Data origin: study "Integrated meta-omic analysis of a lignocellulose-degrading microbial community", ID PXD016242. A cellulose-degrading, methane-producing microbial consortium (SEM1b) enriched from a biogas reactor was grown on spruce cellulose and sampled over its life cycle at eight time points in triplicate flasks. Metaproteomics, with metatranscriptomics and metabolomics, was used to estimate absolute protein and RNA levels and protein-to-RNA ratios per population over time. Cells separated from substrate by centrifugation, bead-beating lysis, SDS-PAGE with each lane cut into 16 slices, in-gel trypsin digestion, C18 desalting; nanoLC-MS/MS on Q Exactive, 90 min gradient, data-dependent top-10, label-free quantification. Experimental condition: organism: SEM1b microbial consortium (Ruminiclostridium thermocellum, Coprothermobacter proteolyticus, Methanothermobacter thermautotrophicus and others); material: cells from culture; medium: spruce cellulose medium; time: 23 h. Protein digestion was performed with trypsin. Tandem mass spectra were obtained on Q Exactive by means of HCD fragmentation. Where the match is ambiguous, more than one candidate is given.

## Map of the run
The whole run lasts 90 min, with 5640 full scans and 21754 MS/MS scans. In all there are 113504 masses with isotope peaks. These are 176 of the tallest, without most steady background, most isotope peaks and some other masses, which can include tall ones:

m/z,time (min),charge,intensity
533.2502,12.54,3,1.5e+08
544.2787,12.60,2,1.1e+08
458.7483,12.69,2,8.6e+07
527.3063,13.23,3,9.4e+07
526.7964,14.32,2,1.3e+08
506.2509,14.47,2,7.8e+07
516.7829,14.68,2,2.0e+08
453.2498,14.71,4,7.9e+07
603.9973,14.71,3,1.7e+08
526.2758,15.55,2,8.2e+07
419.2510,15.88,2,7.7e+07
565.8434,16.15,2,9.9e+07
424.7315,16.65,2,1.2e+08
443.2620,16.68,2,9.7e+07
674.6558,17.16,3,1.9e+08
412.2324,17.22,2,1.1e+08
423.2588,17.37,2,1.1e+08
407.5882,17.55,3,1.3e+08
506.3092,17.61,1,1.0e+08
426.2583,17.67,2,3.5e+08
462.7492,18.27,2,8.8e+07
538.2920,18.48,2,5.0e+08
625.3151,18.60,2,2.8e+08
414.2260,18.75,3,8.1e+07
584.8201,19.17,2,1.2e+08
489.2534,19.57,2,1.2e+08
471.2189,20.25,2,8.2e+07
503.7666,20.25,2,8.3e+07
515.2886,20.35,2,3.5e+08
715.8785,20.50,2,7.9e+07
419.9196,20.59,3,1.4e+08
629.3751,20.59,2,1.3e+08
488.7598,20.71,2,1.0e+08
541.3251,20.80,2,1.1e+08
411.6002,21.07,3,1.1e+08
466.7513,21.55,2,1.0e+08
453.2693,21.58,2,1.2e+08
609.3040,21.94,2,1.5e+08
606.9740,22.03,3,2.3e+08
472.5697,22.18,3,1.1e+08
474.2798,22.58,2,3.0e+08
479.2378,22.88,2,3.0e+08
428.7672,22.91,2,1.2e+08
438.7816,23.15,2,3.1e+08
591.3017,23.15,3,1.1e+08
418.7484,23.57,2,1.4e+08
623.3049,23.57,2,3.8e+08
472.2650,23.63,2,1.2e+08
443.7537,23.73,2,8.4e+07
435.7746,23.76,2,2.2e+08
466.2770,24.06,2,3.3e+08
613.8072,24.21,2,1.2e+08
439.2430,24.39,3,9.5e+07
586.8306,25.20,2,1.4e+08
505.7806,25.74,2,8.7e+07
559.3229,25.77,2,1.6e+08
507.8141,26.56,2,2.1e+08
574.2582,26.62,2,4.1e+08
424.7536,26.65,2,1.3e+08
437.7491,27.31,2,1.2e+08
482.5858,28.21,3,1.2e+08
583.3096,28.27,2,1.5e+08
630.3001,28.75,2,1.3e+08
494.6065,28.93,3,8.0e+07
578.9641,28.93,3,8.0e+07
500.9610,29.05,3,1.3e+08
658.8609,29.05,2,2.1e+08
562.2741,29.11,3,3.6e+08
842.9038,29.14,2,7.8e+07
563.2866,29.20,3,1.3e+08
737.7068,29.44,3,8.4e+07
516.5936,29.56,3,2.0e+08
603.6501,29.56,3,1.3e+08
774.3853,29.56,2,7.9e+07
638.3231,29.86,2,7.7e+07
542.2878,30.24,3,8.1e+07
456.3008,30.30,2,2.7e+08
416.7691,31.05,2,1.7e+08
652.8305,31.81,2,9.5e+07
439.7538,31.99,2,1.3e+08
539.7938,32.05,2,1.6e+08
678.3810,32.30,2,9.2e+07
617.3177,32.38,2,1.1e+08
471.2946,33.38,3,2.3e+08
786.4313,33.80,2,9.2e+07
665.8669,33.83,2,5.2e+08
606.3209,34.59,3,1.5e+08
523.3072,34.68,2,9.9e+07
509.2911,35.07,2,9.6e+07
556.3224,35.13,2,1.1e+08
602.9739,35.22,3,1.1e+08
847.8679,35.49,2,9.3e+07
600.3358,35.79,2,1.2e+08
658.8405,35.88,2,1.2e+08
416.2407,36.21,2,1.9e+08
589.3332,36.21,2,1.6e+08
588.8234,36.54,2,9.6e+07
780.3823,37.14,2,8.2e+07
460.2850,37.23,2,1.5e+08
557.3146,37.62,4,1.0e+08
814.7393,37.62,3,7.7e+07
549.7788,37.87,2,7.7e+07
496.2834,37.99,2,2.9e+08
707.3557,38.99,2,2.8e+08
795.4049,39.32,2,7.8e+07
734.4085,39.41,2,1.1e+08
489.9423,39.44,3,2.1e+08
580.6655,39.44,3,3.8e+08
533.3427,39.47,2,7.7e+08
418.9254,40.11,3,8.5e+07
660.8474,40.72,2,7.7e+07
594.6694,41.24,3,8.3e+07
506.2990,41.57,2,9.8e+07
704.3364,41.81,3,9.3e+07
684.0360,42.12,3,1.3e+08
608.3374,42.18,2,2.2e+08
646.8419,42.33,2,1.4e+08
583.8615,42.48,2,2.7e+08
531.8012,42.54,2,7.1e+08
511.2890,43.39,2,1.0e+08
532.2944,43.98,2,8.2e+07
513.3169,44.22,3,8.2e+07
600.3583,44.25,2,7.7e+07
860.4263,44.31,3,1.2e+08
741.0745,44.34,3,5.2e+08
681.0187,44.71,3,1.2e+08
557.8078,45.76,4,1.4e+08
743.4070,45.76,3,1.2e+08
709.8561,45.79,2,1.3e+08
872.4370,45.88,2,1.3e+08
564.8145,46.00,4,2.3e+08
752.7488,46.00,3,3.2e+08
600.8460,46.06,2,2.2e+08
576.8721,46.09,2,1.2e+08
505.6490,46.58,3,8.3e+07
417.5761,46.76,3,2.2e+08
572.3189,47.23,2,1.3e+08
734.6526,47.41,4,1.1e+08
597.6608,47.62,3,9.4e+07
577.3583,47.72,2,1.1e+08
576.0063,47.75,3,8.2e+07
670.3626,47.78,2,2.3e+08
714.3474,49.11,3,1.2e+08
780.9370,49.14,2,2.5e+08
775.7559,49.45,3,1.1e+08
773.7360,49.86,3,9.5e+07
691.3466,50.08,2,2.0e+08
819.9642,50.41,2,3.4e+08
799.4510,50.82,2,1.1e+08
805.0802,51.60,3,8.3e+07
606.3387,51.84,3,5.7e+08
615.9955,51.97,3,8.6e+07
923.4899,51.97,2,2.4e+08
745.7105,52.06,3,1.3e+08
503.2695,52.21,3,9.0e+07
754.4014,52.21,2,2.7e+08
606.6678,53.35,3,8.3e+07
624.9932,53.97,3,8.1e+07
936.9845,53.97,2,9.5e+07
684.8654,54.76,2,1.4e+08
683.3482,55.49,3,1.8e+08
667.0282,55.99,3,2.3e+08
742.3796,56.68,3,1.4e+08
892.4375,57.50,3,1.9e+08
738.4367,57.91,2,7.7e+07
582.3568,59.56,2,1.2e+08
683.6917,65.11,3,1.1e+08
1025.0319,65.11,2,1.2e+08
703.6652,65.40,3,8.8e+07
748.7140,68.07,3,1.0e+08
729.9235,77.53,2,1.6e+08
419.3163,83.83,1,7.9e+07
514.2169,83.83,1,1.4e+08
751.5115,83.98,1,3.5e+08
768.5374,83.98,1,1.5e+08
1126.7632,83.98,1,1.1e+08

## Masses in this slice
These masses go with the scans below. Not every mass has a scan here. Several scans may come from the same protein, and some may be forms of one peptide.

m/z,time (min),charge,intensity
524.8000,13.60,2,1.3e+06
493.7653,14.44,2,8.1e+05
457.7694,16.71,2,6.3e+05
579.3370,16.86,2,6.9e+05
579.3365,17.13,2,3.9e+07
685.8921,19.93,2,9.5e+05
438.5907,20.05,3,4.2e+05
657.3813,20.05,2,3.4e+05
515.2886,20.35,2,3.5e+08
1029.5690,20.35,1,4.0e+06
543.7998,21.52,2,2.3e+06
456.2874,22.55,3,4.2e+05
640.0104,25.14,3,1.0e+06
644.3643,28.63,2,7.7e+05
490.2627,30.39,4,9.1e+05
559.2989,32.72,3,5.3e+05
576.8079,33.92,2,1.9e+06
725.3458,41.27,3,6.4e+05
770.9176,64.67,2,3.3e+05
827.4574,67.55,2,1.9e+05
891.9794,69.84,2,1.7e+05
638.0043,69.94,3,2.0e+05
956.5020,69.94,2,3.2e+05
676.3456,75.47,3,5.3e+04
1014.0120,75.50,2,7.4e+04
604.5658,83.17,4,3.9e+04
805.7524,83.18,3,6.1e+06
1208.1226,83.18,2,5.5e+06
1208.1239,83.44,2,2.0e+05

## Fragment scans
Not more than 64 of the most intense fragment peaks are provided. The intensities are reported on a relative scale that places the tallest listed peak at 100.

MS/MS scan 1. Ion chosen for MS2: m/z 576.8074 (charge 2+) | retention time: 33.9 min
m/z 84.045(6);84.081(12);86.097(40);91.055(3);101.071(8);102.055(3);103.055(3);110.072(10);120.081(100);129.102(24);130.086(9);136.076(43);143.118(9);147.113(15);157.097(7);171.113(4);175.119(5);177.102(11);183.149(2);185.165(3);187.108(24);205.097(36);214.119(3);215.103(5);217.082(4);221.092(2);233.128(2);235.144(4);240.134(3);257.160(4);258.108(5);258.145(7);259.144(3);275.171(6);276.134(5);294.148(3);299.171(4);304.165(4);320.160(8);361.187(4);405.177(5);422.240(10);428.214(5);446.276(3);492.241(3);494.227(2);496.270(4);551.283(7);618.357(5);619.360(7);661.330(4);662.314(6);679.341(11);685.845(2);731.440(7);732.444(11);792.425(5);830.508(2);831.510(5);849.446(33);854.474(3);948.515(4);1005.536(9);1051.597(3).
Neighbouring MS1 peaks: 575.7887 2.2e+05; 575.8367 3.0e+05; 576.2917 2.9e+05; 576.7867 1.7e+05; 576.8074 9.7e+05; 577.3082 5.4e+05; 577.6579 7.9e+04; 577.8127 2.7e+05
Peak annotations:
ion	m/z
y1	147.11
y2	275.17
y3	422.24
y4	551.28
y5	679.34
y6	792.43
y7	849.45
y8	948.52
y9	1005.54
b2	205.10
b3	304.17
b4	361.19
y1-H2O	129.10
y1-NH3	130.09
y2-H2O	257.16
y2-NH3	258.15
y5-H2O	661.33
y5-NH3	662.31
a2	177.10
internal-GI-CO	143.12
internal-GI	171.11
internal-GVG	214.12
internal-QE	258.11
internal-FQ	276.13
internal-GIQ	299.17
internal-QEF	405.18
internal-GIQE	428.21
imm(E-H2O)	84.05
imm(K-NH3)	84.08
imm(L/I)	86.10
imm(Q)	101.07
imm(E)	102.06
imm(F)	120.08
ID: FGVGIQEFQK
Confidence in the match: near certain, 99%
Alternative assignments: n/a
Source protein: non-specific protein-tyrosine kinase (Cthe_1363, A3DF66, Acetivibrio thermocellus)
Likely interfering peptide: VGYVLTLQTR, 2+, precursor 575.34. Ions: b2 157.10, y1 175.12, b3 320.16, y5 618.36, y6 731.44, y7 830.51

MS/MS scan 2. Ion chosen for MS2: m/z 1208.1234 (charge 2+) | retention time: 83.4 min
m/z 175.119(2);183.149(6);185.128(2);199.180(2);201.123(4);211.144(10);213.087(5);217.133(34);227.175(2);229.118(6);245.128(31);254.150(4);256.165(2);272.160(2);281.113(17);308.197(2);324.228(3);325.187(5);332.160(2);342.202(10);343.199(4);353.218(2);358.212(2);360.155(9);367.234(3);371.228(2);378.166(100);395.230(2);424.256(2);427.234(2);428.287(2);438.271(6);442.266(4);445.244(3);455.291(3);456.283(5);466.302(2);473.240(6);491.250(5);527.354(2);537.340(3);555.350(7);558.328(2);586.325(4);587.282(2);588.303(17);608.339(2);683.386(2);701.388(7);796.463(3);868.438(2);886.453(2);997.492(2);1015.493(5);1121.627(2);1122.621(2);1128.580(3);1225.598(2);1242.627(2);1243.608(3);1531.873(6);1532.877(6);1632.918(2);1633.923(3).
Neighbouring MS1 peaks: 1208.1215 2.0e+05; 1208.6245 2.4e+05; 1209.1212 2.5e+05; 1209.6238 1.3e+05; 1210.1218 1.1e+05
Peak annotations:
ion	m/z
y2	281.11
y3	378.17
y4	491.25
y5	588.30
y6	701.39
b2	185.13
b3	256.17
b4	343.20
b5	456.28
b6	555.35
b9	886.45
b10	1015.49
b11	1128.58
b12	1242.63
y3-H2O	360.16
y4-H2O	473.24
y7-H2O	796.46
b4-H2O	325.19
b5-H2O	438.27
b6-H2O	537.34
b9-H2O	868.44
b10-H2O	997.49
b12-NH3	1225.60
a5	428.29
a6	527.35
internal-LP-CO	183.15
internal-IL-CO	199.18
internal-SL	201.12
internal-LP	211.14
internal-PD	213.09
internal-PF-CO	217.13
internal-IL	227.18
internal-PF	245.13
internal-IAS-H2O	254.15
internal-IAS	272.16
internal-PLP	308.20
internal-ILP	324.23
internal-LPF	358.21
internal-ASLV	371.23
internal-PDFIL	586.33
ID: AIASLVSDEELNPDFILPLPFD
Confidence in the match: near certain, 99%
Alternative assignments: n/a
Source protein: Malic protein NAD-binding protein (Cthe_0344, A3DCA3, Acetivibrio thermocellus)

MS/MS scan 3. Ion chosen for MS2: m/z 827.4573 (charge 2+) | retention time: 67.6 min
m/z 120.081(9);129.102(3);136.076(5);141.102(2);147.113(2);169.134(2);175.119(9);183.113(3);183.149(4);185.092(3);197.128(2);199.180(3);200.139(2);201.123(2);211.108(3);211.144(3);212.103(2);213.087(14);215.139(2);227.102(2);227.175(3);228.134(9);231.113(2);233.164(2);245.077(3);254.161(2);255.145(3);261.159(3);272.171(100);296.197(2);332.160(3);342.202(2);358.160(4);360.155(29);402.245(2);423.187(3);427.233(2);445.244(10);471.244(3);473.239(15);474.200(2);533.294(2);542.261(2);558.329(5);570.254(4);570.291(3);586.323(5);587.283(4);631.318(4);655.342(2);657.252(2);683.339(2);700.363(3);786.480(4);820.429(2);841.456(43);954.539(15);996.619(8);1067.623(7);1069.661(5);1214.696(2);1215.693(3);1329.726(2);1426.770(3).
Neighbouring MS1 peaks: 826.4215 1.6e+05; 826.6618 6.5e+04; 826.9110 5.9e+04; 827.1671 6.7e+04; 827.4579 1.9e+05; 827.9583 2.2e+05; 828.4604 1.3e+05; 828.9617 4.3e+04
Peak annotations:
ion	m/z
y1	175.12
y2	272.17
y5	631.32
y7	841.46
y8	954.54
y9	1067.62
y10	1214.70
y11	1329.73
y12	1426.77
b2	228.13
b5	587.28
b6	700.36
y2-H2O	254.16
y2-NH3	255.15
b2-NH3	211.11
b4-NH3	423.19
b5-NH3	570.25
b6-NH3	683.34
a2	200.14
internal-LP-CO	183.15
internal-PD-CO	185.09
internal-IL-CO	199.18
internal-LP	211.14
internal-NP	212.10
internal-PD	213.09
internal-IL	227.18
internal-FI-CO	233.16
internal-FI	261.16
internal-PDF	360.16
internal-PDFI	473.24
internal-NPDF	474.20
internal-PLPFD	570.29
internal-PDFIL	586.32
imm(F)	120.08
y10+i	1215.69
ID: LNPDFILPLPFDPR
Confidence in the match: near certain, 99%
Alternative assignments: n/a
Source protein: Malic protein NAD-binding protein (Cthe_0344, A3DCA3, Acetivibrio thermocellus)

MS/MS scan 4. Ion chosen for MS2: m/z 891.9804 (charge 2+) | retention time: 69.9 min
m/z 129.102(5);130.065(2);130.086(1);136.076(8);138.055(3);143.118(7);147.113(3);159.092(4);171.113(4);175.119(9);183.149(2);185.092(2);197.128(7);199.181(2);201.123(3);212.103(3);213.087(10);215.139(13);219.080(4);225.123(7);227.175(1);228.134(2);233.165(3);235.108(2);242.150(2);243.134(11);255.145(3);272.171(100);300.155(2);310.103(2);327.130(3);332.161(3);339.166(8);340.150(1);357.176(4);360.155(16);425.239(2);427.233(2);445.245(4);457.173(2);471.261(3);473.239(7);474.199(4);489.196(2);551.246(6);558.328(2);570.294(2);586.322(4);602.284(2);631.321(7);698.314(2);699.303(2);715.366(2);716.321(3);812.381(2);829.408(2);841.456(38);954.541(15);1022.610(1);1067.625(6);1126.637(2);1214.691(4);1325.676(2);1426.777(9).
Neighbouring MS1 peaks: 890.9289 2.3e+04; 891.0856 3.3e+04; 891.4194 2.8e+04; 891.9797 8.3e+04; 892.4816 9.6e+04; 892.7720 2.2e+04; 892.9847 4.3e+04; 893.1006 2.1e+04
Relative to scan 3, this peptide measures about 129.05 Da heavier. Recurring here: that scan's y1, y2, y5, y7, y8, y9, y10 and y12. Moved by the same mass: scan 3's b2 to 357.18 (b3 here), b5 to 716.32 (b6 here), b6 to 829.41 (b7 here).
Peak annotations:
ion	m/z
y1	175.12
y2	272.17
y5	631.32
y7	841.46
y8	954.54
y9	1067.63
y10	1214.69
y12	1426.78
b2	243.13
b3	357.18
b6	716.32
b7	829.41
y2-NH3	255.15
b2-H2O	225.12
b3-H2O	339.17
b3-NH3	340.15
b5-H2O	551.25
b6-H2O	698.31
b6-NH3	699.30
b7-NH3	812.38
a2	215.14
internal-PD-CO	185.09
internal-IL-CO	199.18
internal-NP	212.10
internal-PD	213.09
internal-IL	227.18
internal-LN	228.13
internal-NPD	327.13
internal-PDF	360.16
internal-PDFI	473.24
internal-NPDF	474.20
internal-PLPFD	570.29
internal-PDFIL	586.32
ID: ELNPDFILPLPFDPR
Confidence in the match: near certain, 99%
Alternative assignments: n/a
Source protein: Malic protein NAD-binding protein (Cthe_0344, A3DCA3, Acetivibrio thermocellus)

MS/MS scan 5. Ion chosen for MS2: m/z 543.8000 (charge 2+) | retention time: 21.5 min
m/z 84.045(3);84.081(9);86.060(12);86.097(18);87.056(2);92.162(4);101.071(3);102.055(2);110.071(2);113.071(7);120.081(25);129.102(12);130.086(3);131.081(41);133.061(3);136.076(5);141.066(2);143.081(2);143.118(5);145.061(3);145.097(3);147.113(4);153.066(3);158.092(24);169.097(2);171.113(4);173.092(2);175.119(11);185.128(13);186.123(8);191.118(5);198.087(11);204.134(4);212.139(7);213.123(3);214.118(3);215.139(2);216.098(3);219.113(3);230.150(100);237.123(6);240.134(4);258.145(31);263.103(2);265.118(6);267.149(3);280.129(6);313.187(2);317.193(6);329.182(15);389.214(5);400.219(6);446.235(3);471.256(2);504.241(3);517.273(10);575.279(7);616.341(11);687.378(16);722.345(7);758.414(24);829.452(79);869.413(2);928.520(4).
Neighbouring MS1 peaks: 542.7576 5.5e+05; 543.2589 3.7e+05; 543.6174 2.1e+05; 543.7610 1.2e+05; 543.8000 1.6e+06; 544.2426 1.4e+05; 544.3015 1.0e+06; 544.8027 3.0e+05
Peak annotations:
ion	m/z
y1	175.12
y3	317.19
y4	446.24
y5	517.27
y6	616.34
y7	687.38
y8	758.41
y9	829.45
y10	928.52
b2	258.15
b3	329.18
b4	400.22
b5	471.26
y1-NH3	158.09
b2-H2O	240.13
a1	131.08
a2	230.15
internal-AA	143.08
internal-VA-CO	143.12
internal-VA	171.11
internal-AAA	214.12
internal-VAAA	313.19
imm(E-H2O)	84.05
imm(E)	102.06
ID: [+57.0215]-TVAAAVAEAAR
Confidence in the match: very likely, 85%
Alternative assignments: n/a
Source protein: Malic protein NAD-binding protein (Cthe_0344, A3DCA3, Acetivibrio thermocellus)

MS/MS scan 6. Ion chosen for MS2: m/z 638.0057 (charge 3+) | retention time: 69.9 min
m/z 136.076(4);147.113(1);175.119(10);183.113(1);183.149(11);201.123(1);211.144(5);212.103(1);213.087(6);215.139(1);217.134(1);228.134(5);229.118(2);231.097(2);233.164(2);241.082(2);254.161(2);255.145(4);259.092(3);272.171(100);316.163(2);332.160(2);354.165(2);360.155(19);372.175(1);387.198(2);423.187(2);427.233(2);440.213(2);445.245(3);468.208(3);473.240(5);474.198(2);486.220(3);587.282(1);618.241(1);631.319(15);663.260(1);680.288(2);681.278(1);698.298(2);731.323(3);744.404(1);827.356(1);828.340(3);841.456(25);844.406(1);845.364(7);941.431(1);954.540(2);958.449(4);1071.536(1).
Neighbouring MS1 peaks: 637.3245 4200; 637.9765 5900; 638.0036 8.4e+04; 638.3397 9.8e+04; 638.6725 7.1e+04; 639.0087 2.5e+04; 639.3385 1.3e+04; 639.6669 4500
Against scan 4, this peptide measures about 129.05 Da heavier. Recurring here: scan 4's y1, y2, y5, y7 and y8. Moved by the same mass: scan 4's b2 to 372.18 (b3 here), b3 to 486.22 (b4 here), b6 to 845.36 (b7 here), b7 to 958.45 (b8 here).
Peak annotations:
ion	m/z
y1	175.12
y2	272.17
y3	387.20
y5	631.32
y5^2	316.16
y6	744.40
y7	841.46
y8	954.54
b2	259.09
b3	372.18
b4	486.22
b6	698.30
b7	845.36
b8	958.45
b9	1071.54
y2-H2O	254.16
y2-NH3	255.15
b2-H2O	241.08
b3-H2O	354.17
b4-H2O	468.21
b6-H2O	680.29
b6-NH3	681.28
b7-H2O	827.36
b7-NH3	828.34
b8-NH3	941.43
a2	231.10
internal-LP-CO	183.15
internal-LP	211.14
internal-NP	212.10
internal-PD	213.09
internal-LN	228.13
internal-PDF	360.16
internal-LNPD	440.21
internal-PDFI	473.24
internal-NPDF	474.20
ID: EELNPDFILPLPFDPR
Confidence in the match: very likely, 90%
Alternative assignments: n/a
Source protein: Malic protein NAD-binding protein (Cthe_0344, A3DCA3, Acetivibrio thermocellus)

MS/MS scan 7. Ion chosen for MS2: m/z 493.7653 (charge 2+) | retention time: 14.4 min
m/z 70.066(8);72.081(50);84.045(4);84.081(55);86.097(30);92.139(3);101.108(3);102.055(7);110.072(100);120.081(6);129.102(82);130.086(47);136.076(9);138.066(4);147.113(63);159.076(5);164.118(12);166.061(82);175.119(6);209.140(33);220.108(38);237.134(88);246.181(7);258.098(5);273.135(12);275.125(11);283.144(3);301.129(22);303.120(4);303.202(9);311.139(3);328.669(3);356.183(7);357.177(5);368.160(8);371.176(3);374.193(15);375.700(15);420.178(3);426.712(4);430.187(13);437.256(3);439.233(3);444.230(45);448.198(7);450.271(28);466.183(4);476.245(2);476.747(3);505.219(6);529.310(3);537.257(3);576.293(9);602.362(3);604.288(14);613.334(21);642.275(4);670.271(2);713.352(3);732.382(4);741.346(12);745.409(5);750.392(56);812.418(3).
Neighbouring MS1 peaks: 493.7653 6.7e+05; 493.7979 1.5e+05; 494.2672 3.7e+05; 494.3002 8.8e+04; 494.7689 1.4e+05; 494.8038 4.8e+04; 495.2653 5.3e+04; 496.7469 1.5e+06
Peak annotations:
ion	m/z
y1	147.11
y2	246.18
y3	303.20
y4	450.27
y5	613.33
y6	750.39
y6^2	375.70
y7^2	444.23
b2	237.13
b3	374.19
b4	537.26
b6	741.35
b6^2	371.18
y1-H2O	129.10
y1-NH3	130.09
b3-H2O	356.18
a2	209.14
a6	713.35
internal-HY-CO	273.14
internal-HH	275.13
internal-YF-CO	283.14
internal-HY	301.13
internal-YF	311.14
internal-YFG	368.16
internal-HYF	448.20
internal-HYFG	505.22
imm(V)	72.08
imm(K-NH3)	84.08
imm(K)	101.11
imm(H)	110.07
imm(F)	120.08
imm(Y)	136.08
ID: VHHYFGVK
Confidence in the match: near certain, 99%
Alternative assignments: n/a
Source protein: non-specific protein-tyrosine kinase (Cthe_1363, A3DF66, Acetivibrio thermocellus)

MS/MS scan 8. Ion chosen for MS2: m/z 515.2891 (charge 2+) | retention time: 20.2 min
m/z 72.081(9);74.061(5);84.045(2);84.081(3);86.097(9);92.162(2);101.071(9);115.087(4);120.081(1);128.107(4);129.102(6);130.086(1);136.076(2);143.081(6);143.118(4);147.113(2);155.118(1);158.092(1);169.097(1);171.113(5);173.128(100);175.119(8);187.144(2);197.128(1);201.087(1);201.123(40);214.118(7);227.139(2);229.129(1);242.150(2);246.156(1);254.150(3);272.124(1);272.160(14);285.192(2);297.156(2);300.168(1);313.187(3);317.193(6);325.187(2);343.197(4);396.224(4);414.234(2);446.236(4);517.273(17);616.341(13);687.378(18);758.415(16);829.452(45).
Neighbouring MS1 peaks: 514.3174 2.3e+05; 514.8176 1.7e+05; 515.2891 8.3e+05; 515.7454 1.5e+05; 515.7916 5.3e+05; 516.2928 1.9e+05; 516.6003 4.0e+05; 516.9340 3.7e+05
Compared with scan 5, the neutral mass is about 57.02 Da lighter. Shared peaks include scan 5's y1, y3, y4, y5, y6, y7, y8 and y9. Shifted by that mass: scan 5's b2 to 201.12, b3 to 272.16, b4 to 343.20, b5 to 414.23.
Peak annotations:
ion	m/z
y1	175.12
y2	246.16
y3	317.19
y4	446.24
y5	517.27
y6	616.34
y7	687.38
y8	758.42
y9	829.45
b2	201.12
b3	272.16
b4	343.20
b5	414.23
y1-NH3	158.09
y2-NH3	229.13
y3-NH3	300.17
b3-H2O	254.15
b4-H2O	325.19
b5-H2O	396.22
a1	74.06
a2	173.13
internal-AA-CO	115.09
internal-AA	143.08
internal-VA-CO	143.12
internal-VA	171.11
internal-AE	201.09
internal-AAA	214.12
internal-VAA	242.15
internal-AEA	272.12
internal-VAAA	313.19
imm(V)	72.08
imm(E-H2O)	84.05
ID: TVAAAVAEAAR
Confidence in the match: near certain, 99%
Alternative assignments: n/a
Source protein: Malic protein NAD-binding protein (Cthe_0344, A3DCA3, Acetivibrio thermocellus)

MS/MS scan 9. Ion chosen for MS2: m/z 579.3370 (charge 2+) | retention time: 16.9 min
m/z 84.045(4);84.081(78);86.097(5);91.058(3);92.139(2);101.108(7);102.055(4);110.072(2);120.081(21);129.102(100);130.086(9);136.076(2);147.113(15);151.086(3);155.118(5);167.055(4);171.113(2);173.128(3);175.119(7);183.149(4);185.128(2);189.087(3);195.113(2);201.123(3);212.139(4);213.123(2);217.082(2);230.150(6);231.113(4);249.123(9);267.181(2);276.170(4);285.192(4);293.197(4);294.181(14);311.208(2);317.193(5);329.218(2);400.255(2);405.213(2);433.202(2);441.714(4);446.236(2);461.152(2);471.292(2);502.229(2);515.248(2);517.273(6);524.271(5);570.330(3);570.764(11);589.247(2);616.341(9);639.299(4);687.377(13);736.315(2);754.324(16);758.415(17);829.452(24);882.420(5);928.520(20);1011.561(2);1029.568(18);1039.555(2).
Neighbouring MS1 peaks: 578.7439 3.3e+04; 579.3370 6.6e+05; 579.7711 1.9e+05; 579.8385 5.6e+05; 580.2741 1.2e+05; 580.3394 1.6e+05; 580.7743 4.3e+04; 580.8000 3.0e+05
Against scan 5, the neutral mass is about 71.07 Da heavier. Recurring here: scan 5's y3, y4, y5, y6, y7, y8, y9 and y10. Shifted by that mass: scan 5's b2 to 329.22 (b3 here), b3 to 400.26 (b4 here), b4 to 471.29 (b5 here).
Peak annotations:
ion	m/z
y1	175.12
y3	317.19
y4	446.24
y5	517.27
y6	616.34
y7	687.38
y8	758.42
y9	829.45
y10	928.52
y11	1029.57
b2	230.15
b3	329.22
b4	400.26
b5	471.29
y11-H2O	1011.56
b2-H2O	212.14
b2-NH3	213.12
b3-H2O	311.21
a1	101.11
parent-H2O^2	570.33
imm(E-H2O)	84.05
imm(K-NH3)	84.08
imm(E)	102.06
ID: KTVAAAVAEAAR
Confidence in the match: near certain, 99%
Alternative assignments: n/a
Source protein: Malic protein NAD-binding protein (Cthe_0344, A3DCA3, Acetivibrio thermocellus)

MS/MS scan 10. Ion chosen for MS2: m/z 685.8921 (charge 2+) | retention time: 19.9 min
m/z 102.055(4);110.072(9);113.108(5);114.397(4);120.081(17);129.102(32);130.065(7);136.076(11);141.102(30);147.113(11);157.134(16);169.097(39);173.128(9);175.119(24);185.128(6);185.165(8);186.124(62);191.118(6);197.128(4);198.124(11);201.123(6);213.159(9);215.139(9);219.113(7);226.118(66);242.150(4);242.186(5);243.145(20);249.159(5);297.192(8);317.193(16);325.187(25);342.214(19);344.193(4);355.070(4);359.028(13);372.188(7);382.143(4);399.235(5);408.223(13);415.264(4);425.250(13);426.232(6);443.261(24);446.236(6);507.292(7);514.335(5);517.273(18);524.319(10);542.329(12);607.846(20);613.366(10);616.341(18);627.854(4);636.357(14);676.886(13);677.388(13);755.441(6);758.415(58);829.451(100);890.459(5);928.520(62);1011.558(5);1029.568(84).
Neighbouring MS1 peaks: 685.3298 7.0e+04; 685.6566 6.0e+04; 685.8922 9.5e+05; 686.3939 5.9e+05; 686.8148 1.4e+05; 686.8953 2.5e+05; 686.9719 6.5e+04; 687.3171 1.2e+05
Compared with scan 9, the neutral mass is about 213.11 Da heavier. The peaks in common include that scan's y3, y4, y5, y6, y8, y9, y10 and y11. Moved by the same mass: that scan's b2 to 443.26 (b4 here), b3 to 542.33 (b5 here), b4 to 613.37 (b6 here).
Peak annotations:
ion	m/z
y1	175.12
y3	317.19
y4	446.24
y5	517.27
y6	616.34
y7^2	344.19
y8	758.42
y9	829.45
y10	928.52
y11	1029.57
y12^2	607.85
y13^2	636.36
b3	342.21
b4	443.26
b5	542.33
b6	613.37
b8	755.44
y11-H2O	1011.56
b3-NH3	325.19
b4-H2O	425.25
b4-NH3	426.23
b5-H2O	524.32
a2	129.10
a4	415.26
a5	514.34
parent-H2O^2	676.89
internal-TV-CO	173.13
internal-TV	201.12
internal-VAA	242.15
internal-GK[+57.0215]	243.15
imm(E)	102.06
parent-H2O^2+i	677.39
ID: VGK[+57.0215]TVAAAVAEAAR
Confidence in the match: toss-up, 55%
Alternative assignments: [+57.0215]-VGKTVAAAVAEAAR (long shot, 15%)
The doubt is over which residue is modified.
Source protein: Malic protein NAD-binding protein (Cthe_0344, A3DCA3, Acetivibrio thermocellus), if the peptide is right

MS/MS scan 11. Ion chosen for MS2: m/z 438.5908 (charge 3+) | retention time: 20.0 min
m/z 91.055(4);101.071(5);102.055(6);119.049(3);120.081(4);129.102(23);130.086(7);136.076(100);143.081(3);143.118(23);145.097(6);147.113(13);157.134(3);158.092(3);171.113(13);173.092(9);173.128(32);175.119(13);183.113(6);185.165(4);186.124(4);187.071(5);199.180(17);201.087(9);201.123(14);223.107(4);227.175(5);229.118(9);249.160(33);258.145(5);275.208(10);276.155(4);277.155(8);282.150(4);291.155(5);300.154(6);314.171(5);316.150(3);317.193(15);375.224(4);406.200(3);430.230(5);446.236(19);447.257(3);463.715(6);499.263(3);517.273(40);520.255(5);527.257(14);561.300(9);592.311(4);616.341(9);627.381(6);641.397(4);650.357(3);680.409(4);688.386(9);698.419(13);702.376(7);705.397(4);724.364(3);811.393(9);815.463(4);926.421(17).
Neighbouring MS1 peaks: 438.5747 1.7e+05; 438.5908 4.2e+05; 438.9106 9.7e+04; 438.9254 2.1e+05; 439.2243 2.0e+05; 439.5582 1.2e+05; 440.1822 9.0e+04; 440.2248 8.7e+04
Relative to scan 9, the neutral mass is about 156.09 Da heavier. Recurring here: scan 9's y1, y3, y4, y5 and y6. Moved by the same mass: that scan's b5 to 627.38 (b7 here).
Peak annotations:
ion	m/z
y1	175.12
y3	317.19
y4	446.24
y5	517.27
y6	616.34
b7	627.38
b8	698.42
y1-NH3	158.09
y5-H2O	499.26
b8-H2O	680.41
a2	129.10
internal-VAE	300.15
imm(E)	102.06
ID: VGKTVAAAVAEAAR
Confidence in the match: very likely, 90%
Alternative assignments: n/a
Source protein: Malic protein NAD-binding protein (Cthe_0344, A3DCA3, Acetivibrio thermocellus)

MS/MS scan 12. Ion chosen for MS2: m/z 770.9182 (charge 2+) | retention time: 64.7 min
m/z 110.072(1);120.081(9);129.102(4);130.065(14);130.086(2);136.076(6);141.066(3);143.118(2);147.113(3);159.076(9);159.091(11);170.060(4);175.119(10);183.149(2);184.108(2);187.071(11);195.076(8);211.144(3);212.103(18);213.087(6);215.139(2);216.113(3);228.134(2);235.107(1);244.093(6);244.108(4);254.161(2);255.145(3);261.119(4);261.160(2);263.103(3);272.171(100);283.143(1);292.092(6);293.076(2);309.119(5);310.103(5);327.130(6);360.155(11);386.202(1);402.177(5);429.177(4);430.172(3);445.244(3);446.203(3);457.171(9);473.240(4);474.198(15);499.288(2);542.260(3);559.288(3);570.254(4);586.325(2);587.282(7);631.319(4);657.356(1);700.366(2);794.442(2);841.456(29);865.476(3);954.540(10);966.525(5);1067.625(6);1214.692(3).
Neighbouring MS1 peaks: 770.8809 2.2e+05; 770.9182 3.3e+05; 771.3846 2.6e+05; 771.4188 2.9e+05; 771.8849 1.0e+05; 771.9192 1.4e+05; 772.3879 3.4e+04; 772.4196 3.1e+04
Relative to scan 3, this peptide measures about 113.08 Da lighter. Recurring here: that scan's y1, y2, y5, y7, y8, y9 and y10. Moved by the same mass: that scan's b5 to 474.20 (b4 here), b6 to 587.28 (b5 here).
Peak annotations:
ion	m/z
y1	175.12
y2	272.17
y5	631.32
y7	841.46
y8	954.54
y9	1067.63
y10	1214.69
b2	212.10
b3	327.13
b4	474.20
b5	587.28
b6	700.37
y2-H2O	254.16
y2-NH3	255.15
b2-NH3	195.08
b3-H2O	309.12
b3-NH3	310.10
b4-NH3	457.17
b5-NH3	570.25
a2	184.11
a4	446.20
a5	559.29
internal-LP-CO	183.15
internal-LP	211.14
internal-PD	213.09
internal-DF-CO	235.11
internal-FI	261.16
internal-DF	263.10
internal-PDF	360.16
internal-PDFI	473.24
internal-PDFIL	586.33
imm(F)	120.08
ID: NPDFILPLPFDPR
Confidence in the match: near certain, 99%
Alternative assignments: n/a
Source protein: Malic protein NAD-binding protein (Cthe_0344, A3DCA3, Acetivibrio thermocellus)

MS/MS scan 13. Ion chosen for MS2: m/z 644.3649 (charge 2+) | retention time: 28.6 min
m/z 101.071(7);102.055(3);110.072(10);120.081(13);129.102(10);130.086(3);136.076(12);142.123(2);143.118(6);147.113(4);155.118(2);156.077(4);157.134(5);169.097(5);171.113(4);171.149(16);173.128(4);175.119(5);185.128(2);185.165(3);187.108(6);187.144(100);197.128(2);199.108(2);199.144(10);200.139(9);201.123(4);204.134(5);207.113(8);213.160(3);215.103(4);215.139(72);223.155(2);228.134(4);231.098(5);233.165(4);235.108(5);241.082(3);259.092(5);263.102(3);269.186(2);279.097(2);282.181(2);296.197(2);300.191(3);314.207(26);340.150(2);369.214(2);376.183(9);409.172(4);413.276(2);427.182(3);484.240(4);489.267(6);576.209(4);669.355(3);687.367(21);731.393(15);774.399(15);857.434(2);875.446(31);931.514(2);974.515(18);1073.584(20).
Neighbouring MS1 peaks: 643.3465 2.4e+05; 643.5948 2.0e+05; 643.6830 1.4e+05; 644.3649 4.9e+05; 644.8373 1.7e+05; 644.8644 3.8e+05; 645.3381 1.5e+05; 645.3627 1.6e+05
Peak annotations:
ion	m/z
y1	147.11
y2	204.13
y4	376.18
y5	489.27
y7	687.37
y8	774.40
y9	875.45
y10	974.52
y11	1073.58
b2	215.14
b3	314.21
b4	413.28
y1-H2O	129.10
y1-NH3	130.09
y2-NH3	187.11
y7-H2O	669.36
y9-H2O	857.43
b2-H2O	197.13
b3-H2O	296.20
a2	187.14
internal-LG-CO	143.12
internal-LG	171.11
internal-VV-CO	171.15
internal-VT-CO	173.13
internal-IV-CO	185.17
internal-PT	199.11
internal-VV	199.14
internal-VT	201.12
internal-IV	213.16
internal-VVT-H2O	282.18
internal-VVT	300.19
internal-PTLG	369.21
internal-PTLGD	484.24
ID: TIVVTSPTLGDGK
Confidence in the match: near certain, 99%
Alternative assignments: n/a
Source protein: non-specific protein-tyrosine kinase (Cthe_1363, A3DF66, Acetivibrio thermocellus)

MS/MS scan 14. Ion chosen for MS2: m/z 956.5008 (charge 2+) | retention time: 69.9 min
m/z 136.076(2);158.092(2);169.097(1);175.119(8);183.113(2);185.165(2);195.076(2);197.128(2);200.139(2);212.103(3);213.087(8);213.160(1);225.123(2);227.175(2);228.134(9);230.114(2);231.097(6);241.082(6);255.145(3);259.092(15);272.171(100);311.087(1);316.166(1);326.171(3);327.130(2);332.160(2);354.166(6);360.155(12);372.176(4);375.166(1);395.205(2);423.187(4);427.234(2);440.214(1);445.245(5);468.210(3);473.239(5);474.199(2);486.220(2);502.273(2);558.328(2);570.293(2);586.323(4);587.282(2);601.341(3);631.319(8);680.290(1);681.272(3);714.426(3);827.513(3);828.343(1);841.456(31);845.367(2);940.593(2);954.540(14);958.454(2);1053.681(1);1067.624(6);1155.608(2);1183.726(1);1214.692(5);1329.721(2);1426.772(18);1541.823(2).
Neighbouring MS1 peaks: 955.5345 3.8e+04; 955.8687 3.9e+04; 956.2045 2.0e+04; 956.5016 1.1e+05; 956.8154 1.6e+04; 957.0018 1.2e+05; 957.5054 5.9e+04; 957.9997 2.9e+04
The same neutral mass as scan 6, at another charge and at about the same time. Shared peaks include scan 6's b4, b7, b8, y1, y2, y5, y7 and y8.
Peak annotations:
ion	m/z
y1	175.12
y2	272.17
y5	631.32
y7	841.46
y8	954.54
y9	1067.62
y10	1214.69
y11	1329.72
y12	1426.77
b2	259.09
b3	372.18
b4	486.22
b7	845.37
b8	958.45
y1-NH3	158.09
y2-NH3	255.15
b2-H2O	241.08
b3-H2O	354.17
b4-H2O	468.21
b6-H2O	680.29
b6-NH3	681.27
b7-NH3	828.34
a2	231.10
internal-LN-CO	200.14
internal-NP	212.10
internal-PD	213.09
internal-IL	227.18
internal-LN	228.13
internal-NPD	327.13
internal-PDF	360.16
internal-LNPD	440.21
internal-PDFI	473.24
internal-NPDF	474.20
internal-PLPFD	570.29
internal-PDFIL	586.32
ID: EELNPDFILPLPFDPR
Confidence in the match: near certain, 99%
Alternative assignments: n/a
Source protein: Malic protein NAD-binding protein (Cthe_0344, A3DCA3, Acetivibrio thermocellus)

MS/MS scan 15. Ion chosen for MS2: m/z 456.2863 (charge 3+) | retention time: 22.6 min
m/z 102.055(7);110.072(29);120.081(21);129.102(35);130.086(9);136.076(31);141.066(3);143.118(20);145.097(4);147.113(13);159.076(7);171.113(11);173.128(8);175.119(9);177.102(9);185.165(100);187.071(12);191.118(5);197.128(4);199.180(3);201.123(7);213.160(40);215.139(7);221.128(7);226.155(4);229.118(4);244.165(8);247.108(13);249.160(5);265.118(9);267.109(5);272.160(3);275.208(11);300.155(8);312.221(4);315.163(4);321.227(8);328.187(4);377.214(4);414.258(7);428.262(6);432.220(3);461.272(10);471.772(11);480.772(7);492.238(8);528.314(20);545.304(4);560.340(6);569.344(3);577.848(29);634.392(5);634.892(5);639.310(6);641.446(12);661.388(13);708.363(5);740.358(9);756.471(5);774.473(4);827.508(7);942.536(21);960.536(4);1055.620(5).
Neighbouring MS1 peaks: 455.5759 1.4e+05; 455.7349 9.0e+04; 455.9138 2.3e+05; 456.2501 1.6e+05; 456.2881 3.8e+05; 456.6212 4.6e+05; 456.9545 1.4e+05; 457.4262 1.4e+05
Peak annotations:
ion	m/z
y1	147.11
y2	244.17
y5	641.45
y5^2	321.23
y6	756.47
y7	827.51
y7^2	414.26
y8	942.54
y8^2	471.77
y9	1055.62
y9^2	528.31
y10^2	577.85
y11^2	634.39
b2	213.16
y1-H2O	129.10
y1-NH3	130.09
y2-H2O	226.16
a2	185.17
internal-DA-CO	159.08
internal-DA	187.07
internal-ID-CO	201.12
internal-ID	229.12
internal-IDA	300.16
internal-VID	328.19
y11^2+i	634.89
ID: VLVIDADLRKPK
Confidence in the match: near certain, 99%
Alternative assignments: n/a
Source protein: non-specific protein-tyrosine kinase (Cthe_1363, A3DF66, Acetivibrio thermocellus)

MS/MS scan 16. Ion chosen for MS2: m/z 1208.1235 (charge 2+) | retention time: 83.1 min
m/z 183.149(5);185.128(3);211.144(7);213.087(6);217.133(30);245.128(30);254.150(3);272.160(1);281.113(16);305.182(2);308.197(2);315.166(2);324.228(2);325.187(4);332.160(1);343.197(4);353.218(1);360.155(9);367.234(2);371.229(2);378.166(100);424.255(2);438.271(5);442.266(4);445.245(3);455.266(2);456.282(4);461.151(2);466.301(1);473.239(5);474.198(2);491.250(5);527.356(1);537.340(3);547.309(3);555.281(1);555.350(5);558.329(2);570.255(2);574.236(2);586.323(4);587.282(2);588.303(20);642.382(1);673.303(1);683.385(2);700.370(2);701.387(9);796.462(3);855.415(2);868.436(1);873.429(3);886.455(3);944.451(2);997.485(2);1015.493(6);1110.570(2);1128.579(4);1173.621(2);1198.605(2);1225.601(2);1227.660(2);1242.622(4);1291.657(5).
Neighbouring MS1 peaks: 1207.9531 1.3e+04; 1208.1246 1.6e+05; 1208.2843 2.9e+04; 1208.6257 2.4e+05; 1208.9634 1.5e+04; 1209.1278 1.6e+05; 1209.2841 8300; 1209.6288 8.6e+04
Same precursor as scan 2 and at about the same time. Recurring here: scan 2's b10, b11, b12, y2, y3, y4, y5 and y6.
Peak annotations:
ion	m/z
y2	281.11
y3	378.17
y4	491.25
y5	588.30
y6	701.39
y10	1173.62
b2	185.13
b4	343.20
b5	456.28
b6	555.35
b7	642.38
b9	886.46
b10	1015.49
b11	1128.58
b12	1242.62
y3-H2O	360.16
y4-H2O	473.24
y7-H2O	796.46
b4-H2O	325.19
b5-H2O	438.27
b6-H2O	537.34
b9-H2O	868.44
b10-H2O	997.49
b11-H2O	1110.57
b12-NH3	1225.60
a6	527.36
internal-LP-CO	183.15
internal-LP	211.14
internal-PD	213.09
internal-PF-CO	217.13
internal-PF	245.13
internal-IAS-H2O	254.15
internal-IAS	272.16
internal-PLP	308.20
internal-ILP	324.23
internal-ASLV	371.23
internal-PLPF	455.27
internal-SDEE	461.15
internal-NPDF	474.20
internal-PDFIL	586.32
ID: AIASLVSDEELNPDFILPLPFD
Confidence in the match: near certain, 99%
Alternative assignments: n/a
Source protein: Malic protein NAD-binding protein (Cthe_0344, A3DCA3, Acetivibrio thermocellus)

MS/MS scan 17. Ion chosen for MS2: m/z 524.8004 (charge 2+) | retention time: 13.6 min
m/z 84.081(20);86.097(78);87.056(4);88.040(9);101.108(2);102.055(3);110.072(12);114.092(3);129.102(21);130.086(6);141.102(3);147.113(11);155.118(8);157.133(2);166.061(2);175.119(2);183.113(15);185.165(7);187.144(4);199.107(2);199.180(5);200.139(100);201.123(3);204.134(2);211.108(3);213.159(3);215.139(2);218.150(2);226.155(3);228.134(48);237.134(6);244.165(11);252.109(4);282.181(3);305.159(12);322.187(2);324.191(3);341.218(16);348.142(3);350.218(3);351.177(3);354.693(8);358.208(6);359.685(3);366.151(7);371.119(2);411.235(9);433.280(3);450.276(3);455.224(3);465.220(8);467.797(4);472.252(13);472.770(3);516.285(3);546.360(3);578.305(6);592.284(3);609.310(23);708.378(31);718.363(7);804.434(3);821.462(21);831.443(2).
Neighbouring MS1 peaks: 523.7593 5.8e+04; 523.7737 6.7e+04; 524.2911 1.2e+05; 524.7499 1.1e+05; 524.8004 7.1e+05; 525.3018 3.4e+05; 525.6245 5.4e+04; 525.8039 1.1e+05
Peak annotations:
ion	m/z
y1	147.11
y2	244.17
y3	358.21
y4	472.25
y5	609.31
y5^2	305.16
y6	708.38
y6^2	354.69
y7	821.46
y7^2	411.24
b2	228.13
b3	341.22
y1-H2O	129.10
y1-NH3	130.09
y2-H2O	226.16
y4-NH3	455.22
y5-NH3	592.28
y7-NH3	804.43
b2-NH3	211.11
b3-NH3	324.19
a1	87.06
a2	200.14
parent-NH3^2	516.29
internal-IV-CO	185.17
internal-IV	213.16
internal-VH	237.13
internal-HN	252.11
internal-IVH	350.22
internal-VHN	351.18
internal-HNN	366.15
internal-VHNN	465.22
imm(K-NH3)	84.08
imm(L/I)	86.10
imm(K)	101.11
imm(H)	110.07
ID: NLIVHNNPK
Confidence in the match: near certain, 99%
Alternative assignments: n/a
Source protein: non-specific protein-tyrosine kinase (Cthe_1363, A3DF66, Acetivibrio thermocellus)

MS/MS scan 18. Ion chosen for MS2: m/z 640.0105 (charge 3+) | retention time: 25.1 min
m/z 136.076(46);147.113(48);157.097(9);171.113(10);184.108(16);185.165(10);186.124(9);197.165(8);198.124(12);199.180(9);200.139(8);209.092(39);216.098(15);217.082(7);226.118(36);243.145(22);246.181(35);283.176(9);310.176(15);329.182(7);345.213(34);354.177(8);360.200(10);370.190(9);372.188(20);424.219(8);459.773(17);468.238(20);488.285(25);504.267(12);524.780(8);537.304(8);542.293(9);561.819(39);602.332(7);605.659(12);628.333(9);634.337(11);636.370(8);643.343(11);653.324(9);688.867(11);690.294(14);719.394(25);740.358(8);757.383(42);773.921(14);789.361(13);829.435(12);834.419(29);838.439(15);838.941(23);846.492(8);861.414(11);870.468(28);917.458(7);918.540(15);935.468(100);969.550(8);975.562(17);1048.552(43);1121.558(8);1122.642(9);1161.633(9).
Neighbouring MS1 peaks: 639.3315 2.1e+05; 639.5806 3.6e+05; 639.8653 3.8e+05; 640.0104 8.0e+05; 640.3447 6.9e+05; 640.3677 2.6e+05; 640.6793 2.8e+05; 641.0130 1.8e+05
Peak annotations:
ion	m/z
y1	147.11
y2	246.18
y4	504.27
y6	719.39
y6^2	360.20
y7	834.42
y8	935.47
y8^2	468.24
y9	1048.55
y9^2	524.78
y10	1161.63
y12^2	688.87
y14^2	773.92
y15^2	838.44
b2	243.15
b3	372.19
b5	542.29
b6	643.34
b7	757.38
b8	870.47
y8-H2O	917.46
y15-H2O^2	829.44
b2-NH3	226.12
b3-H2O	354.18
b7-NH3	740.36
b7-H2O^2	370.19
parent-NH3^3	634.34
internal-GL	171.11
internal-TN	216.10
internal-TD	217.08
internal-LTN	329.18
y15^2+i	838.94
ID: NKEGLTNLLTDSKEEVK
Confidence in the match: near certain, 99%
Alternative assignments: n/a
Source protein: non-specific protein-tyrosine kinase (Cthe_1363, A3DF66, Acetivibrio thermocellus)

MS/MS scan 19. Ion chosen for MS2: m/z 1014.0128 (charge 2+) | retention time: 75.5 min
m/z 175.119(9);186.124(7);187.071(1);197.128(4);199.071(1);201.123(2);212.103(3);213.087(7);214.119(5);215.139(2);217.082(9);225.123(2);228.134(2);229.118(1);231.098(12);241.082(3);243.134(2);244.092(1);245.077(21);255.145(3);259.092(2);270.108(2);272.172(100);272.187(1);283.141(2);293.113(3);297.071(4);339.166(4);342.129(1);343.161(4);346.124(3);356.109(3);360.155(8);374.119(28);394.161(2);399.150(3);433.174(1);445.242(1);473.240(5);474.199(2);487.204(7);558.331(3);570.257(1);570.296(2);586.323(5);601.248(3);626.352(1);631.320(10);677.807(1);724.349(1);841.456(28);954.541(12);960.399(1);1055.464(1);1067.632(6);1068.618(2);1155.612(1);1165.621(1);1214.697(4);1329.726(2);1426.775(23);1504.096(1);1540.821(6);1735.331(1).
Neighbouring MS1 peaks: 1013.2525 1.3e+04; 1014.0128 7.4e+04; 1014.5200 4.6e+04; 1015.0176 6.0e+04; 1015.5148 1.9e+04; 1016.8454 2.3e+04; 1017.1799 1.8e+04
Against scan 6, this peptide measures about 115.02 Da heavier. Recurring here: that scan's y1, y2, y5, y7 and y8. Moved by the same mass: that scan's b3 to 487.20 (b4 here), b4 to 601.25 (b5 here), b7 to 960.40 (b8 here).
Peak annotations:
ion	m/z
y1	175.12
y2	272.17
y5	631.32
y7	841.46
y8	954.54
y9	1067.63
y10	1214.70
y11	1329.73
y12	1426.78
y13	1540.82
b2	245.08
b3	374.12
b4	487.20
b5	601.25
b8	960.40
y2-NH3	255.15
b3-H2O	356.11
b9-H2O	1055.46
a2	217.08
a3	346.12
internal-NP	212.10
internal-PD	213.09
internal-EL-CO	215.14
internal-EL-H2O	225.12
internal-LN	228.13
internal-EE-CO	231.10
internal-EE-H2O	241.08
internal-EL	243.13
internal-EE	259.09
internal-PDF	360.16
internal-PDFI	473.24
internal-NPDF	474.20
internal-PLPFD	570.30
internal-PDFIL	586.32
ID: DEELNPDFILPLPFDPR
Confidence in the match: near certain, 99%
Alternative assignments: n/a
Source protein: Malic protein NAD-binding protein (Cthe_0344, A3DCA3, Acetivibrio thermocellus)

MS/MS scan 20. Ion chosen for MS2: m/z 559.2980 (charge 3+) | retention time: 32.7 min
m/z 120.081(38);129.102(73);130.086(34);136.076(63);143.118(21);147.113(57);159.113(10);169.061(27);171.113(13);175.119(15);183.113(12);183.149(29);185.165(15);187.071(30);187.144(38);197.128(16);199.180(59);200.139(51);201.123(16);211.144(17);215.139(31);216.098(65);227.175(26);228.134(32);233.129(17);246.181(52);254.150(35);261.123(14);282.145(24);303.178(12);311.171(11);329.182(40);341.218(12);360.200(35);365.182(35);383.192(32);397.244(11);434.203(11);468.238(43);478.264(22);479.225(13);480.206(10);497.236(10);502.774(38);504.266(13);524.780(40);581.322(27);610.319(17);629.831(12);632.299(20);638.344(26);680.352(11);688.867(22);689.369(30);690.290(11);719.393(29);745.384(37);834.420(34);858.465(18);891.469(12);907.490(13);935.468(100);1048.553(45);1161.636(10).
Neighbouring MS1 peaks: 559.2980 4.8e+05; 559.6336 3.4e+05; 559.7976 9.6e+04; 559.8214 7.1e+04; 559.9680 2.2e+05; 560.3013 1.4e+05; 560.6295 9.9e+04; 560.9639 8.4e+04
Compared with scan 18, the neutral mass is about 242.14 Da lighter. The peaks in common include that scan's y6^2, y7, y8, y8^2, y9, y9^2, y10 and y12^2.
Peak annotations:
ion	m/z
y1	147.11
y2	246.18
y4	504.27
y6	719.39
y6^2	360.20
y7	834.42
y8	935.47
y8^2	468.24
y9	1048.55
y9^2	524.78
y10	1161.64
y10^2	581.32
y11^2	638.34
y12^2	688.87
b2	187.07
y1-H2O	129.10
y1-NH3	130.09
y11-NH3^2	629.83
y12-NH3^2	680.35
b2-H2O	169.06
b3-H2O	282.15
b4-H2O	383.19
b5-H2O	497.24
b6-H2O	610.32
internal-GL-CO	143.12
internal-GL	171.11
internal-LT-CO	187.14
internal-LT-H2O	197.13
internal-LL-CO	199.18
internal-NL-CO	200.14
internal-LT	215.14
internal-TN	216.10
internal-LL	227.18
internal-NL	228.13
internal-LTN-H2O	311.17
internal-LTN	329.18
internal-NLL	341.22
y12^2+i	689.37
ID: EGLTNLLTDSKEEVK
Confidence in the match: near certain, 99%
Alternative assignments: n/a
Source protein: non-specific protein-tyrosine kinase (Cthe_1363, A3DF66, Acetivibrio thermocellus)

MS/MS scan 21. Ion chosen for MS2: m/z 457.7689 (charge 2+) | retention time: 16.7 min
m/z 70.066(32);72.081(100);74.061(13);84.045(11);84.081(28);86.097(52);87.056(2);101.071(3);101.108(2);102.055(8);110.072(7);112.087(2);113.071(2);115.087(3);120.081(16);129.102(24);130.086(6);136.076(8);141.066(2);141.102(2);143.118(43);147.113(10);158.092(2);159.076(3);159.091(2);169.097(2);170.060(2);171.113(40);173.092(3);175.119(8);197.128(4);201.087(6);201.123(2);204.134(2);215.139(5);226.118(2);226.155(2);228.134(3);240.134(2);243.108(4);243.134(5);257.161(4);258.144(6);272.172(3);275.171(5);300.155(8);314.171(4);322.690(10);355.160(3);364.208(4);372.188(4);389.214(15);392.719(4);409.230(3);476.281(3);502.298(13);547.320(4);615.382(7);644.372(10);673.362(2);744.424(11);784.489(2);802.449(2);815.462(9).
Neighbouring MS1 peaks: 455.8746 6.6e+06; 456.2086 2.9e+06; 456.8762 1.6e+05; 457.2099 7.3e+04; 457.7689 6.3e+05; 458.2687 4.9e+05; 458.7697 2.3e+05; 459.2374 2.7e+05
Peak annotations:
ion	m/z
y1	147.11
y2	275.17
y3	389.21
y4	502.30
y5	615.38
y6	744.42
y7	815.46
b2	171.11
b3	300.16
y1-H2O	129.10
y1-NH3	130.09
y2-H2O	257.16
y2-NH3	258.14
y3-NH3	372.19
a2	143.12
internal-AE-CO	173.09
internal-AE	201.09
internal-EI-CO	215.14
internal-IN	228.13
internal-NQ	243.11
internal-EI	243.13
internal-AEI	314.17
imm(V)	72.08
imm(E-H2O)	84.05
imm(K-NH3)	84.08
imm(L/I)	86.10
imm(N)	87.06
imm(Q)	101.07
imm(K)	101.11
imm(E)	102.06
ID: VAEIINQK
Confidence in the match: near certain, 99%
Alternative assignments: n/a
Source protein: non-specific protein-tyrosine kinase (Cthe_1363, A3DF66, Acetivibrio thermocellus)

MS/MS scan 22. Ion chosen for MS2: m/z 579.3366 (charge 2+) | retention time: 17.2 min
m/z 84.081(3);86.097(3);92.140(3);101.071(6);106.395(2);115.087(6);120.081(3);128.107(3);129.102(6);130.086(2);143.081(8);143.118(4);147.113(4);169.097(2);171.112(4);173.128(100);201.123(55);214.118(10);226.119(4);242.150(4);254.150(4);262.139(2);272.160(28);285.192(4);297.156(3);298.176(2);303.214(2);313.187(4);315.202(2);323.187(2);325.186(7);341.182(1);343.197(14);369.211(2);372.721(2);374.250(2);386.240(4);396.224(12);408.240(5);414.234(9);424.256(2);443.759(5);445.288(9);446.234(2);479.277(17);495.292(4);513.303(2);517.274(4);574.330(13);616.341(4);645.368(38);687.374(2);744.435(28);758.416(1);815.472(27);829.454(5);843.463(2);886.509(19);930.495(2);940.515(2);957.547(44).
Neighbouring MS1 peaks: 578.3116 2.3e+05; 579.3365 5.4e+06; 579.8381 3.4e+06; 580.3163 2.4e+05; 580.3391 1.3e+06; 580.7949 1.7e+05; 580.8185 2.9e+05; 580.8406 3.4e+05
Relative to scan 8, the neutral mass is about 128.10 Da heavier. The peaks in common include scan 8's b2, b3, b4 and b5. Shifted by that mass: that scan's y1 to 303.21 (y2 here), y2 to 374.25 (y3 here), y3 to 445.29 (y4 here), y4 to 574.33 (y5 here), y5 to 645.37 (y6 here).
Peak annotations:
ion	m/z
y1	147.11
y2	303.21
y3	374.25
y4	445.29
y5	574.33
y6	645.37
y6^2	323.19
y7	744.44
y7^2	372.72
y8	815.47
y8^2	408.24
y9	886.51
y9^2	443.76
y10	957.55
y10^2	479.28
b2	201.12
b3	272.16
b4	343.20
b5	414.23
b6	513.30
y1-H2O	129.10
y1-NH3	130.09
y10-NH3	940.52
b3-H2O	254.15
b4-H2O	325.19
b5-H2O	396.22
b6-H2O	495.29
a2	173.13
a4	315.20
a5	386.24
internal-AA-CO	115.09
internal-AA	143.08
internal-VA-CO	143.12
internal-VA	171.11
internal-AAA	214.12
internal-VAA	242.15
internal-VAAA	313.19
imm(K-NH3)	84.08
ID: TVAAAVAEAARK
Confidence in the match: near certain, 99%
Alternative assignments: n/a
Source protein: Malic protein NAD-binding protein (Cthe_0344, A3DCA3, Acetivibrio thermocellus)

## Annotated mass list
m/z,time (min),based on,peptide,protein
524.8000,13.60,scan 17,NLIVHNNPK,non-specific protein-tyrosine kinase (A3DF66)
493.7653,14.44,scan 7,VHHYFGVK,non-specific protein-tyrosine kinase (A3DF66)
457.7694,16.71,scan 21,VAEIINQK,non-specific protein-tyrosine kinase (A3DF66)
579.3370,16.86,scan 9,KTVAAAVAEAAR,Malic protein NAD-binding protein (A3DCA3)
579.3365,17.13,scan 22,TVAAAVAEAARK,Malic protein NAD-binding protein (A3DCA3)
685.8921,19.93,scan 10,VGK[+57.0215]TVAAAVAEAAR (uncertain),"Malic protein NAD-binding protein (A3DCA3), if the peptide is right"
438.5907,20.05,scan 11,VGKTVAAAVAEAAR,Malic protein NAD-binding protein (A3DCA3)
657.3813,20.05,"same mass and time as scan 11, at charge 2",VGKTVAAAVAEAAR,Malic protein NAD-binding protein (A3DCA3)
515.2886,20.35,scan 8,TVAAAVAEAAR,Malic protein NAD-binding protein (A3DCA3)
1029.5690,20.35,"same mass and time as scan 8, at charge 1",TVAAAVAEAAR,Malic protein NAD-binding protein (A3DCA3)
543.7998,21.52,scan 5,[+57.0215]-TVAAAVAEAAR,Malic protein NAD-binding protein (A3DCA3)
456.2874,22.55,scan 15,VLVIDADLRKPK,non-specific protein-tyrosine kinase (A3DF66)
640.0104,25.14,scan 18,NKEGLTNLLTDSKEEVK,non-specific protein-tyrosine kinase (A3DF66)
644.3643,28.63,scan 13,TIVVTSPTLGDGK,non-specific protein-tyrosine kinase (A3DF66)
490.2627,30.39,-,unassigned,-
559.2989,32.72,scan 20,EGLTNLLTDSKEEVK,non-specific protein-tyrosine kinase (A3DF66)
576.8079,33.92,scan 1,FGVGIQEFQK,non-specific protein-tyrosine kinase (A3DF66)
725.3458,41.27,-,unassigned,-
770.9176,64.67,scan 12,NPDFILPLPFDPR,Malic protein NAD-binding protein (A3DCA3)
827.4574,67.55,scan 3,LNPDFILPLPFDPR,Malic protein NAD-binding protein (A3DCA3)
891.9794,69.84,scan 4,ELNPDFILPLPFDPR,Malic protein NAD-binding protein (A3DCA3)
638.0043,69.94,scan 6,EELNPDFILPLPFDPR,Malic protein NAD-binding protein (A3DCA3)
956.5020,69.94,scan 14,EELNPDFILPLPFDPR,Malic protein NAD-binding protein (A3DCA3)
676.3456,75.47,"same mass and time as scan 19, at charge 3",DEELNPDFILPLPFDPR,Malic protein NAD-binding protein (A3DCA3)
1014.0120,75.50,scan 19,DEELNPDFILPLPFDPR,Malic protein NAD-binding protein (A3DCA3)
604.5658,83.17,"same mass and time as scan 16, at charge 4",AIASLVSDEELNPDFILPLPFD,Malic protein NAD-binding protein (A3DCA3)
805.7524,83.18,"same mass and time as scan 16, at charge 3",AIASLVSDEELNPDFILPLPFD,Malic protein NAD-binding protein (A3DCA3)
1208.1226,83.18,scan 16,AIASLVSDEELNPDFILPLPFD,Malic protein NAD-binding protein (A3DCA3)
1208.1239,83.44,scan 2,AIASLVSDEELNPDFILPLPFD,Malic protein NAD-binding protein (A3DCA3)

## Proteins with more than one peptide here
- Scans 1, 7, 13, 15, 17, 18, 20 and 21: 8 peptides of non-specific protein-tyrosine kinase (Cthe_1363, A3DF66, Acetivibrio thermocellus). These scans cover residues 89-106, 245-253, 278-290 and 308-344 of its 464 residues.
- Scans 2, 3, 4, 5, 6, 8, 9, 11, 12, 14, 16, 19 and 22: 10 peptides of Malic protein NAD-binding protein (Cthe_0344, A3DCA3, Acetivibrio thermocellus). These scans cover residues 346-384 of its 390 residues. Scan 10 may belong here too.